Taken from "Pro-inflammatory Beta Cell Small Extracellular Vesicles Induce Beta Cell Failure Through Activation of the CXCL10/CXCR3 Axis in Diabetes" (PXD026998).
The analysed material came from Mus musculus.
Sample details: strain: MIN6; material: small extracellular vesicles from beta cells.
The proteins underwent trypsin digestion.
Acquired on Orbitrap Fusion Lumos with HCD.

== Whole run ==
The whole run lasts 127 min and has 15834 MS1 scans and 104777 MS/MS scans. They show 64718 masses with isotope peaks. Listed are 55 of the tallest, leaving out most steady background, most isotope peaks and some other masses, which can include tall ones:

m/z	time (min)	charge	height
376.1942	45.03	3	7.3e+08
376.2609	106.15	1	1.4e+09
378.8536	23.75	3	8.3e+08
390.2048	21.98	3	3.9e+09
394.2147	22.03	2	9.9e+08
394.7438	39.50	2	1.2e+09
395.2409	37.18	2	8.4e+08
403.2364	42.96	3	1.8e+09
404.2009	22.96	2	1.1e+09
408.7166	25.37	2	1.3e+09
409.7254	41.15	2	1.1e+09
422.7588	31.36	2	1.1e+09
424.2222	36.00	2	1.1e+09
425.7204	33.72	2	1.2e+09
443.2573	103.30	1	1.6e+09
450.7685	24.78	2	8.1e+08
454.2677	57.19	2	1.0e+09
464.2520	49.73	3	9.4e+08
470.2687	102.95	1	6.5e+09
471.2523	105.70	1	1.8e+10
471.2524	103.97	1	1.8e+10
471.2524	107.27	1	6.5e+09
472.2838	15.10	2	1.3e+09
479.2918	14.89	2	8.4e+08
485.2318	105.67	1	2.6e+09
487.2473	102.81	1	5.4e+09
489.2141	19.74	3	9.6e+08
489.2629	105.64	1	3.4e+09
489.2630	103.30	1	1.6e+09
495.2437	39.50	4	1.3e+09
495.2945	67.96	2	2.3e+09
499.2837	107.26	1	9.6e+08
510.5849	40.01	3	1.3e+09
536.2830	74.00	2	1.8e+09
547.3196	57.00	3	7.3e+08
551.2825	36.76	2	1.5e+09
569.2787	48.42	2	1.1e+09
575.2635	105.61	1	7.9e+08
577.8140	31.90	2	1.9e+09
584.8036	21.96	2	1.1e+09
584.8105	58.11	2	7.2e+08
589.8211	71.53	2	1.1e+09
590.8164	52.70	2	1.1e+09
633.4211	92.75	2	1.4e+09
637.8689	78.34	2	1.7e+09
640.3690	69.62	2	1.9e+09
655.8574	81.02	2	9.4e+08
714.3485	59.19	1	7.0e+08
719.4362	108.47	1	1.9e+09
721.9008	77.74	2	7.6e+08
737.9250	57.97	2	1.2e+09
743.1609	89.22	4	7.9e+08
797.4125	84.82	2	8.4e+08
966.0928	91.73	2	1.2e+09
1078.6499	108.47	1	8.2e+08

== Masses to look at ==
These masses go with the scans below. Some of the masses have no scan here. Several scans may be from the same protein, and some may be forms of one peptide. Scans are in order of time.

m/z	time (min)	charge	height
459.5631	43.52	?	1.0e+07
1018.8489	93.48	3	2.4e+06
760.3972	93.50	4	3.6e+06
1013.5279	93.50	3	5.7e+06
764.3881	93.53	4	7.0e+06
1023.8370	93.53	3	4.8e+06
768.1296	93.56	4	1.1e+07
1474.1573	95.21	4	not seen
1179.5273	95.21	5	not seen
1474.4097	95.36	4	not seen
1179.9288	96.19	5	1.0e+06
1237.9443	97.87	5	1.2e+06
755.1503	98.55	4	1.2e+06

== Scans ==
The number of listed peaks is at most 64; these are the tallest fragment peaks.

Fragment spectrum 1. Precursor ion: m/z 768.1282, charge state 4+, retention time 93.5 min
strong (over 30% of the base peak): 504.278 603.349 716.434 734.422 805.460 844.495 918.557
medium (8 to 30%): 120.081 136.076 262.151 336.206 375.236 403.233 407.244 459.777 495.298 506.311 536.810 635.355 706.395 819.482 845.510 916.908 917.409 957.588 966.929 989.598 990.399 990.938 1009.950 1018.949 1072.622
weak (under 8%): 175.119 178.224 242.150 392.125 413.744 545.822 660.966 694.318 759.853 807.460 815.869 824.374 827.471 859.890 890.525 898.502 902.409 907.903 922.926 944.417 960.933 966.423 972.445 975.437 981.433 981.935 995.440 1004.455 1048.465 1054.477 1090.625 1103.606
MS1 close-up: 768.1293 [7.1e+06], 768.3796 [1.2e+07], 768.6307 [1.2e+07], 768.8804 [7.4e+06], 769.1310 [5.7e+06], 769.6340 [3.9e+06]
Peak annotations: y1+ +R = 175.119 | y2+ +S = 262.151 | y3+ +I = 375.236 | y4+ +E = 504.278 | y5+ +V = 603.349 | y6+ +L = 716.434 | y7+ +Q = 844.495 | y8+ +L = 957.588 | y14++ = 824.374 | y15++ +A = 859.890 | y16++ +N = 916.908 | b3+ +VVH = 336.206 | b4+ +A = 407.244 | b5+ +V = 506.311 | b6+ +E = 635.355 | b7+ +V = 734.422 | b8+ +A = 805.460 | b8++ = 403.233 | b9+ +L = 918.557 | b9++ = 459.777 | b10+ +A = 989.598 | b10++ = 495.298 | b11+ +T = 1090.625 | b11++ = 545.822 | b19++ = 975.437 | y7-NH3+ = 827.471 | y7-H2O++ = 413.744 | y9-NH3+ = 1103.606 | y14-NH3++ = 815.869 | y16-H2O++ = 907.903 | y17-H2O++ = 981.433 | y17-NH3++ = 981.935 | b11-H2O+ = 1072.622 | b11-H2O++ = 536.810 | b18-H2O++ = 922.926 | b19-H2O++ = 966.423 | b19-NH3++ = 966.929 | b20-NH3++ = 1048.465 | internal LQ = 242.150 | imm F = 120.081 | imm Y = 136.076 | y16++ 13C = 917.409
Hits:
- VVHAVEVALATFNAESNGSYLQLVEISR with an iron(III) ion in place of three protons (+52.911 Da); the site is not settled (confidence 0.90)

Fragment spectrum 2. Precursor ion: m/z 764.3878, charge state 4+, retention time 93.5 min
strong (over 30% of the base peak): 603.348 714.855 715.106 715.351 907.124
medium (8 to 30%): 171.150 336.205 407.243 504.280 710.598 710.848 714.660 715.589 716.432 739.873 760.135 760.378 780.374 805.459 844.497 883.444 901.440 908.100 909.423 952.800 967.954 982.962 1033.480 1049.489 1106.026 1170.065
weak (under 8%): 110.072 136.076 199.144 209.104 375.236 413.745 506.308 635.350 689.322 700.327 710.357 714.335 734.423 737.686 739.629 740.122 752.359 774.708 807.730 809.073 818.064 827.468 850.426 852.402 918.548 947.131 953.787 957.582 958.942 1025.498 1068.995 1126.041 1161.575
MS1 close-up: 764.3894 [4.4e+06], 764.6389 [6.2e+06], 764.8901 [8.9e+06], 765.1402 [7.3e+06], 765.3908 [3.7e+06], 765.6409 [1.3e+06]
Relative to scan 1, this peptide measures about 14.96 Da lighter. The peaks in common include that scan's b8+, b9+, y3+, y4+, y5+, y6+, y7+ and y8+. Shifted by that mass, divided by the ion's charge: scan 1's b19++ to 967.954, y15++ to 852.402, y16++ to 909.423.
Peak annotations: y3+ +ISR = 375.236 | y4+ +E = 504.280 | y5+ +V = 603.348 | y6+ +L = 716.432 | y7+ +Q = 844.497 | y8+ +L = 957.582 | y15++ = 852.402 | y16++ +N = 909.423 | y17++ +F = 982.962 | y18++ +T = 1033.480 | y19++ +A = 1068.995 | y26+++ = 952.800 | y26++++ = 714.855 | b2+ +VV = 199.144 | b3+ +H = 336.205 | b4+ +A = 407.243 | b5+ +V = 506.308 | b6+ +E = 635.350 | b7+ +V = 734.423 | b8+ +A = 805.459 | b9+ +L = 918.548 | b19++ = 967.954 | b20++ +Y = 1049.489 | b21++ +L = 1106.026 | b22++ +Q = 1170.065 | y7-NH3+ = 827.468 | y7-H2O++ = 413.745 | b19-H2O++ = 958.942 | a2+ = 171.150 | precursor-NH3++++ = 760.135 | internal HA = 209.104 | imm H = 110.072 | imm Y = 136.076 | y26++++ 13C = 715.106 | y26++++ 13C2 = 715.351 | precursor-NH3++++ 13C = 760.378
Hits:
- VVHAVEVALATFNAESNGSYLQLVEISR, carrying a calcium ion in place of two protons (+37.947 Da) at an undetermined site (confidence 0.90)

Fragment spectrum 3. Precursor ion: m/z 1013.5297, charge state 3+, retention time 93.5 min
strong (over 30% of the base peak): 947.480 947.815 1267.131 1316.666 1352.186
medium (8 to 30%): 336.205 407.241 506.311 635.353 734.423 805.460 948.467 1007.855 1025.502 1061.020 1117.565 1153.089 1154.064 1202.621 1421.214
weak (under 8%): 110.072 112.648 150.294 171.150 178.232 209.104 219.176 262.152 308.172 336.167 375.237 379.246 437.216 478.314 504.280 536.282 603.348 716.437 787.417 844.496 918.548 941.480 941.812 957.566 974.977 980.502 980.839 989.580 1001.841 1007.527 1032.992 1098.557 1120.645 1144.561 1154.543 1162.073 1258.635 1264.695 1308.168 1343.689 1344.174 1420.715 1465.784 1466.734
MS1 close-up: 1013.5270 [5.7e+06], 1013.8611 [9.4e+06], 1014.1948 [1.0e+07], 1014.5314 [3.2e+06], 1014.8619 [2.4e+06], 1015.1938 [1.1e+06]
Against scan 2, the neutral mass is about 15.95 Da lighter. Recurring here: that scan's b8+, b9+, y3+, y4+, y5+, y6+, y7+ and y8+. Moved by the same mass, divided by the ion's charge: that scan's b22++ to 1162.073, y17++ to 974.977, y18++ to 1025.502, y19++ to 1061.020, y26+++ to 947.480.
Peak annotations: y2+ +SR = 262.152 | y3+ +I = 375.237 | y4+ +E = 504.280 | y5+ +V = 603.348 | y6+ +L = 716.437 | y7+ +Q = 844.496 | y8+ +L = 957.566 | y9+ +Y = 1120.645 | y11+ +GS = 1264.695 | y13+ +SN = 1465.784 | y17++ = 974.977 | y18++ +T = 1025.502 | y19++ +A = 1061.020 | y20++ +L = 1117.565 | y21++ +A = 1153.089 | y22++ +V = 1202.621 | y23++ +E = 1267.131 | y24++ +V = 1316.666 | y25++ +A = 1352.186 | y26++ +H = 1420.715 | y26+++ = 947.480 | y27+++ +V = 980.502 | b3+ +VVH = 336.205 | b4+ +A = 407.241 | b5+ +V = 506.311 | b6+ +E = 635.353 | b7+ +V = 734.423 | b8+ +A = 805.460 | b9+ +L = 918.548 | b10+ +A = 989.580 | b15++ = 787.417 | b22++ = 1162.073 | y21-NH3++ = 1144.561 | y23-NH3++ = 1258.635 | y24-NH3++ = 1308.168 | y25-NH3++ = 1343.689 | b20-NH3++ = 1032.992 | a2+ = 171.150 | a4+ = 379.246 | a5+ = 478.314 | precursor-H2O+++ = 1007.527 | precursor-NH3+++ = 1007.855 | internal HA = 209.104 | internal VHA = 308.172 | internal HAVE = 437.216 | imm H = 110.072 | y26+++ 13C = 947.815 | y27+++ 13C = 980.839 | y26++ 13C = 1421.214
Hits:
- VVHAVEVALATFNAESNGSYLQLVEISR, carrying a sodium ion in place of a proton (+21.982 Da) at an undetermined site (confidence 0.90)

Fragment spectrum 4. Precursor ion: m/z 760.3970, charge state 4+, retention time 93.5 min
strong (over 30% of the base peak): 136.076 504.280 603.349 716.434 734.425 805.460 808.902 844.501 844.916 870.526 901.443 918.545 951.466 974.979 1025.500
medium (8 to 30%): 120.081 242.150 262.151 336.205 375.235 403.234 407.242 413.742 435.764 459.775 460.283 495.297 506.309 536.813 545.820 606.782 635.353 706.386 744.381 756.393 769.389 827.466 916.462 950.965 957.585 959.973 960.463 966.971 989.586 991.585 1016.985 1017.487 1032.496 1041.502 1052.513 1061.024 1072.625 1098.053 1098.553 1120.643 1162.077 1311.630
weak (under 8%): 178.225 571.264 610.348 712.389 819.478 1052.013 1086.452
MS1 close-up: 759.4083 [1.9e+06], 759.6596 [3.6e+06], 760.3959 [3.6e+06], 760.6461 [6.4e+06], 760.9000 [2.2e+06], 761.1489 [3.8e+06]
The same neutral mass as scan 3, at another charge and at about the same time. Recurring here: that scan's y5+, y6+, y7+, y8+, y9+, y17++, y18++ and y19++.
Peak annotations: y2+ +SR = 262.151 | y3+ +I = 375.235 | y4+ +E = 504.280 | y5+ +V = 603.349 | y6+ +L = 716.434 | y7+ +Q = 844.501 | y8+ +L = 957.585 | y9+ +Y = 1120.643 | y14++ = 808.902 | y16++ +NA = 901.443 | y17++ +F = 974.979 | y18++ +T = 1025.500 | y19++ +A = 1061.024 | b3+ +VVH = 336.205 | b4+ +A = 407.242 | b5+ +V = 506.309 | b6+ +E = 635.353 | b7+ +V = 734.425 | b8+ +A = 805.460 | b8++ = 403.234 | b9+ +L = 918.545 | b9++ = 459.775 | b10+ +A = 989.586 | b10++ = 495.297 | b11++ +T = 545.820 | b18++ = 916.462 | b19++ +S = 959.973 | b20++ +Y = 1041.502 | b21++ +L = 1098.053 | b22++ +Q = 1162.077 | y7-NH3+ = 827.466 | y7-H2O++ = 413.742 | y18-NH3++ = 1016.985 | y19-H2O++ = 1052.013 | y19-NH3++ = 1052.513 | b11-H2O+ = 1072.625 | b11-H2O++ = 536.813 | b12-H2O++ = 610.348 | b19-H2O++ = 950.965 | b19-NH3++ = 951.466 | b20-H2O++ = 1032.496 | internal LQ = 242.150 | imm F = 120.081 | imm Y = 136.076 | y18-NH3++ 13C = 1017.487 | b21++ 13C = 1098.553
Hits:
- VVHAVEVALATFNAESNGSYLQLVEISR + a sodium ion in place of a proton (+21.982 Da) (site open) (confidence 0.90)

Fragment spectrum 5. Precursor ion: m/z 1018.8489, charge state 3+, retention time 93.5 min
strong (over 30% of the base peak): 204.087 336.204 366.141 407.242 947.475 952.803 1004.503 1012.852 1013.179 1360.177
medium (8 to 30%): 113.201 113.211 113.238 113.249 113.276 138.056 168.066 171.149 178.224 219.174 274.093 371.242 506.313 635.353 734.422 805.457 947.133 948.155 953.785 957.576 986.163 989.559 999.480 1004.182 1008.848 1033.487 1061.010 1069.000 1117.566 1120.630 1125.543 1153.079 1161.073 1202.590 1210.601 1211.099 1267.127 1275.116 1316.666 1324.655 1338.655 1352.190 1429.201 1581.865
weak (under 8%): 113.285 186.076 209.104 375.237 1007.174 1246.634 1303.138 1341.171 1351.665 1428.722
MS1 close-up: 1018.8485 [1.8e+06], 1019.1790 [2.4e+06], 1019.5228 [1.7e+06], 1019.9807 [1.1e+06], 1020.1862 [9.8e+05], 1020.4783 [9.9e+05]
Peak annotations: y3+ +ISR = 375.237 | y8+ = 957.576 | y9+ +Y = 1120.630 | y18++ = 1033.487 | y19++ +A = 1069.000 | y20++ +L = 1125.543 | y21++ +A = 1161.073 | y22++ +V = 1210.601 | y23++ +E = 1275.116 | y24++ +V = 1324.655 | y25++ +A = 1360.177 | y26+++ +H = 952.803 | b3+ +VVH = 336.204 | b4+ +A = 407.242 | b5+ +V = 506.313 | b6+ +E = 635.353 | b7+ +V = 734.422 | b8+ +A = 805.457 | y25-NH3++ = 1351.665 | b24-H2O++ = 1267.127 | a2+ = 171.149 | precursor-H2O+++ = 1012.852 | precursor-NH3+++ = 1013.179 | internal HA = 209.104 | y22++ 13C = 1211.099
Hits:
- VVHAVEVALATFNAESNGSYLQLVEISR plus a calcium ion in place of two protons (+37.947 Da), site not determined (confidence 0.40)

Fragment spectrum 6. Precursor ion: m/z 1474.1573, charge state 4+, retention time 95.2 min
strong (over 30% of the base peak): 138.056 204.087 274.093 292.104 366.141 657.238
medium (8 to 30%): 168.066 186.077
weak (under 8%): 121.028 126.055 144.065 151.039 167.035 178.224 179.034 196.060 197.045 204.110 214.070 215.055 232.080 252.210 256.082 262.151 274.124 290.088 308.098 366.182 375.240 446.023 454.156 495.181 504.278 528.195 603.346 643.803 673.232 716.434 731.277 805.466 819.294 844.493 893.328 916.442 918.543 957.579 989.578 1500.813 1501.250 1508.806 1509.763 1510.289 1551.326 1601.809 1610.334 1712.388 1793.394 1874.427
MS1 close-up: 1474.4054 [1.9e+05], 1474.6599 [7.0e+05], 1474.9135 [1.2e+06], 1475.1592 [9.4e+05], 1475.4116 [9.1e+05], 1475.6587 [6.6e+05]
Peak annotations: y2+ +SR = 262.151 | y3+ +I = 375.240 | y4+ +E = 504.278 | y5+ +V = 603.346 | y6+ +L = 716.434 | y7+ +Q = 844.493 | y8+ +L = 957.579 | b8+ = 805.466 | b9+ +L = 918.543 | b10+ +A = 989.578 | HexNAc fragment = 138.056 | HexNAc fragment = 144.065 | HexNAc-2H2O = 168.066 | HexNAc-H2O = 186.077 | HexNAc = 204.087 | NeuAc-H2O = 274.093 | NeuGc-H2O = 290.088 | NeuAc = 292.104 | NeuGc = 308.098 | HexHexNAc = 366.141 | Hex2HexNAc = 528.195 | HexHexNAcNeuAc = 657.238 | Y0++ = 1508.806 | Y1++ = 1610.334
Hits:
- VVHAVEVALATFNAESN(HexNAc5Hex6NeuAc2NeuGc1)GSYLQLVEISR (confidence 0.90)

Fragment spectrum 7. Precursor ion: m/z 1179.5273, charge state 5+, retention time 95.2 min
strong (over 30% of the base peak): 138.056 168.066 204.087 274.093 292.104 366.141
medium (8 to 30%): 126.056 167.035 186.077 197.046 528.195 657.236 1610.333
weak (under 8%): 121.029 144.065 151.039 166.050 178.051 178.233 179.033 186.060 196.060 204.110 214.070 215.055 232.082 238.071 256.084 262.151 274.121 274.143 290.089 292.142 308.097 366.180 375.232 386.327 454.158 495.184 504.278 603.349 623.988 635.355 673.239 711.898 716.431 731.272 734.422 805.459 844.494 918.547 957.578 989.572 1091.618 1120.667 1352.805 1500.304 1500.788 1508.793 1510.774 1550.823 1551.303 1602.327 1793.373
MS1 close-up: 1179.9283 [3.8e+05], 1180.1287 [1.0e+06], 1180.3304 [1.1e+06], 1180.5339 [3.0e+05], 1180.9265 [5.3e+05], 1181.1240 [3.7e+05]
Peak annotations: y2+ +SR = 262.151 | y3+ +I = 375.232 | y4+ +E = 504.278 | y5+ +V = 603.349 | y6+ +L = 716.431 | y7+ +Q = 844.494 | y8+ +L = 957.578 | b6+ = 635.355 | b7+ +V = 734.422 | b8+ +A = 805.459 | b9+ +L = 918.547 | b10+ +A = 989.572 | b14++ = 711.898 | HexNAc fragment = 138.056 | HexNAc fragment = 144.065 | HexNAc-2H2O = 168.066 | HexNAc-H2O = 186.077 | HexNAc = 204.087 | NeuAc-H2O = 274.093 | NeuGc-H2O = 290.089 | NeuAc = 292.104 | NeuGc = 308.097 | HexHexNAc = 366.141 | Hex2HexNAc = 528.195 | HexHexNAcNeuAc = 657.236 | Y0++ = 1508.793 | Y1++ = 1610.333
Hits:
- VVHAVEVALATFNAESN(HexNAc5Hex6NeuAc2NeuGc1)GSYLQLVEISR (confidence 0.90)

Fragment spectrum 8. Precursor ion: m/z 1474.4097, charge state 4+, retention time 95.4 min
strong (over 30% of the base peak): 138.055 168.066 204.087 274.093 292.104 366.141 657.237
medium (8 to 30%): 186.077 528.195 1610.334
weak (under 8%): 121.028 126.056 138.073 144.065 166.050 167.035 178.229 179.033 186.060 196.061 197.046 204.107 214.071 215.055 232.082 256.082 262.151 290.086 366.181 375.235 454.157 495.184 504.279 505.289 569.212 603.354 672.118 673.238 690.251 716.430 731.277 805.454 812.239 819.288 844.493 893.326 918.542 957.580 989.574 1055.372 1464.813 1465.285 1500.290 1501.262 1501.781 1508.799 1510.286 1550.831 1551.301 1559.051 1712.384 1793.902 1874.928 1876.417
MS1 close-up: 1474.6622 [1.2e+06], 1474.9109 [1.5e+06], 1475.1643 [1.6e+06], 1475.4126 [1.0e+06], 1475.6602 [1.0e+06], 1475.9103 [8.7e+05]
Peak annotations: y2+ +SR = 262.151 | y3+ +I = 375.235 | y4+ +E = 504.279 | y5+ +V = 603.354 | y6+ +L = 716.430 | y7+ +Q = 844.493 | y8+ +L = 957.580 | b8+ = 805.454 | b9+ +L = 918.542 | b10+ +A = 989.574 | HexNAc fragment = 138.055 | HexNAc fragment = 144.065 | HexNAc-2H2O = 168.066 | HexNAc-H2O = 186.077 | HexNAc = 204.087 | NeuAc-H2O = 274.093 | NeuAc = 292.104 | HexHexNAc = 366.141 | Hex2HexNAc = 528.195 | HexHexNAcNeuAc = 657.237 | Y0++ = 1508.799 | Y1++ = 1610.334
Hits:
- VVHAVEVALATFNAESNGSYLQLVEISR plus an N-glycan near 2878 Da; its composition is open (confidence 0.90)

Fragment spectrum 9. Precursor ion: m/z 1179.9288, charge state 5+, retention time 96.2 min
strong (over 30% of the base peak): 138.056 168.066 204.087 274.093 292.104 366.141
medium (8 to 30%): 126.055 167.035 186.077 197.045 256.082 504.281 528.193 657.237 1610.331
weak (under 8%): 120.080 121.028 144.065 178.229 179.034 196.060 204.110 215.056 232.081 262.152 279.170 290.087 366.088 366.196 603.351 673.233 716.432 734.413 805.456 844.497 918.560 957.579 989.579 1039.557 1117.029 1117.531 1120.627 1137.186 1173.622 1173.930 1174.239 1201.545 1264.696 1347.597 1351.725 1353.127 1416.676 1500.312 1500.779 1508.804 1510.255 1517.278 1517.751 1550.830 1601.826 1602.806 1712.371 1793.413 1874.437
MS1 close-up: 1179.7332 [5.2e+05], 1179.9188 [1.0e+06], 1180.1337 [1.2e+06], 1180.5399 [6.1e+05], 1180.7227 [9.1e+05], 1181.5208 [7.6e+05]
Peak annotations: y2+ +SR = 262.152 | y4+ +EI = 504.281 | y5+ +V = 603.351 | y6+ +L = 716.432 | y7+ +Q = 844.497 | y8+ +L = 957.579 | y9+ +Y = 1120.627 | y11+ +GS = 1264.696 | b7+ = 734.413 | b8+ +A = 805.456 | b10+ +LA = 989.579 | b13+ +TFN = 1351.725 | HexNAc fragment = 138.056 | HexNAc fragment = 144.065 | HexNAc-2H2O = 168.066 | HexNAc-H2O = 186.077 | HexNAc = 204.087 | NeuAc-H2O = 274.093 | NeuGc-H2O = 290.087 | NeuAc = 292.104 | HexHexNAc = 366.141 | Hex2HexNAc = 528.193 | HexHexNAcNeuAc = 657.237 | Y0++ = 1508.804 | Y1++ = 1610.331 | imm F = 120.080
Hits:
- VVHAVEVALATFNAESN(HexNAc5Hex6NeuAc2NeuGc1)GSYLQLVEISR selected as M+2 (confidence 0.90)

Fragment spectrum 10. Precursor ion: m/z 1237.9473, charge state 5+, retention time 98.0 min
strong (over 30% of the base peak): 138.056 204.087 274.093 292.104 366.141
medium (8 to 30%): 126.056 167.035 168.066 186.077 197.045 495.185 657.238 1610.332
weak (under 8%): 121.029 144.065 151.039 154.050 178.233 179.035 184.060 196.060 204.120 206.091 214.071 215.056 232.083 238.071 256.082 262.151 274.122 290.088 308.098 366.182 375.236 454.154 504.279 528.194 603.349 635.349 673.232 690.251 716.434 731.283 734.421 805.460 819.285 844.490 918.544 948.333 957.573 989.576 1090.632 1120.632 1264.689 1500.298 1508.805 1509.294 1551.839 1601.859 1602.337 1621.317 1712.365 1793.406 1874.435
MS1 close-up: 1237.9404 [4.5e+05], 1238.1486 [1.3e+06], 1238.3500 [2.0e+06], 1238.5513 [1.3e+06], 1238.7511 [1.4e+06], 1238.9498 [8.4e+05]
Peak annotations: y2+ +SR = 262.151 | y3+ +I = 375.236 | y4+ +E = 504.279 | y5+ +V = 603.349 | y6+ +L = 716.434 | y7+ +Q = 844.490 | y8+ +L = 957.573 | y9+ +Y = 1120.632 | y11+ +GS = 1264.689 | b4++ = 204.120 | b6+ +VE = 635.349 | b7+ +V = 734.421 | b8+ +A = 805.460 | b9+ +L = 918.544 | b10+ +A = 989.576 | b11+ +T = 1090.632 | b15+ = 1551.839 | HexNAc fragment = 138.056 | HexNAc fragment = 144.065 | HexNAc-2H2O = 168.066 | HexNAc-H2O = 186.077 | HexNAc = 204.087 | NeuAc-H2O = 274.093 | NeuGc-H2O = 290.088 | NeuAc = 292.104 | NeuGc = 308.098 | HexHexNAc = 366.141 | Hex2HexNAc = 528.194 | HexHexNAcNeuAc = 657.238 | Y0++ = 1508.805 | Y1++ = 1610.332 | Y0++ 13C = 1509.294
Hits:
- VVHAVEVALATFNAESN(HexNAc5Hex6NeuAc3NeuGc1)GSYLQLVEISR selected as M+1 (confidence 0.90)

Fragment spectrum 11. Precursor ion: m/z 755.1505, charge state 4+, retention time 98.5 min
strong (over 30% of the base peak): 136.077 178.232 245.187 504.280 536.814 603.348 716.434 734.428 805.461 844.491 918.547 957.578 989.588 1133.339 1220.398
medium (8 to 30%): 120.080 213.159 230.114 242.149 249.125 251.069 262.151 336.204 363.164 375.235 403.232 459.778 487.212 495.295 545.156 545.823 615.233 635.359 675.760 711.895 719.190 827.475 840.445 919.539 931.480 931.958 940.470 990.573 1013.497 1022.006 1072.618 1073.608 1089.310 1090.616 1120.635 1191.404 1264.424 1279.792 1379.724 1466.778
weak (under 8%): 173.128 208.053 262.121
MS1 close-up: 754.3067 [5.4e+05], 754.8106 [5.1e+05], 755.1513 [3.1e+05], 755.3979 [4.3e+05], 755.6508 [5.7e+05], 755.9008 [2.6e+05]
Against scan 4, the neutral mass is about 20.99 Da lighter. Shared peaks include that scan's y2+, y3+, y4+, y5+, y6+, y7+, y8+ and y9+.
Peak annotations: y2+ +SR = 262.151 | y3+ +I = 375.235 | y4+ +E = 504.280 | y5+ +V = 603.348 | y6+ +L = 716.434 | y7+ +Q = 844.491 | y8+ +L = 957.578 | y9+ +Y = 1120.635 | y12+ +N(deam)GS = 1379.724 | y13+ +S = 1466.778 | y26+++ = 940.470 | b3+ +VVH = 336.204 | b6+ +AVE = 635.359 | b7+ +V = 734.428 | b8+ +A = 805.461 | b8++ = 403.232 | b9+ +L = 918.547 | b9++ = 459.778 | b10+ +A = 989.588 | b10++ = 495.295 | b11+ +T = 1090.616 | b11++ = 545.823 | b14++ +FNA = 711.895 | y7-NH3+ = 827.475 | b11-H2O+ = 1072.618 | b11-H2O++ = 536.814 | b20-H2O++ = 1022.006 | internal LV = 213.159 | internal TF = 249.125 | internal FN = 262.121 | imm F = 120.080 | imm Y = 136.077
Hits:
- VVHAVEVALATFNAESN(deam)GSYLQLVEISR (confidence 0.70)
- VVHAVEVALATFNAESNGSYLQLVEISR selected as M+1 (confidence 0.20)
Deamidation and a 13C precursor both add about 1 Da.

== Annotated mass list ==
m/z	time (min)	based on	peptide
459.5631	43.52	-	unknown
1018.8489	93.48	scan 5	VVHAVEVALATFNAESNGSYLQLVEISR with a calcium ion in place of two protons (+37.947 Da); the site is not settled (only a guess)
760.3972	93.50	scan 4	VVHAVEVALATFNAESNGSYLQLVEISR + a sodium ion in place of a proton (+21.982 Da) (site open)
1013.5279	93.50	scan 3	VVHAVEVALATFNAESNGSYLQLVEISR with a sodium ion in place of a proton (+21.982 Da); the site is not settled
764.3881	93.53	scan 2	VVHAVEVALATFNAESNGSYLQLVEISR with a calcium ion in place of two protons (+37.947 Da) (unlocalised)
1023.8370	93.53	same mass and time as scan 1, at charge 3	VVHAVEVALATFNAESNGSYLQLVEISR plus an iron(III) ion in place of three protons (+52.911 Da), site not determined
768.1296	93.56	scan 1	VVHAVEVALATFNAESNGSYLQLVEISR with an iron(III) ion in place of three protons (+52.911 Da); the site is not settled
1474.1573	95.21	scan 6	VVHAVEVALATFNAESN(HexNAc5Hex6NeuAc2NeuGc1)GSYLQLVEISR
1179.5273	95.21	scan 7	VVHAVEVALATFNAESN(HexNAc5Hex6NeuAc2NeuGc1)GSYLQLVEISR
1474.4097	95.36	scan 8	VVHAVEVALATFNAESNGSYLQLVEISR, glycosylated (about 2878 Da of glycan, composition uncertain)
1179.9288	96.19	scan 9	VVHAVEVALATFNAESN(HexNAc5Hex6NeuAc2NeuGc1)GSYLQLVEISR selected as M+2
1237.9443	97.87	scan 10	VVHAVEVALATFNAESN(HexNAc5Hex6NeuAc3NeuGc1)GSYLQLVEISR selected as M+1
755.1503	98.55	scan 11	VVHAVEVALATFNAESN(deam)GSYLQLVEISR (uncertain)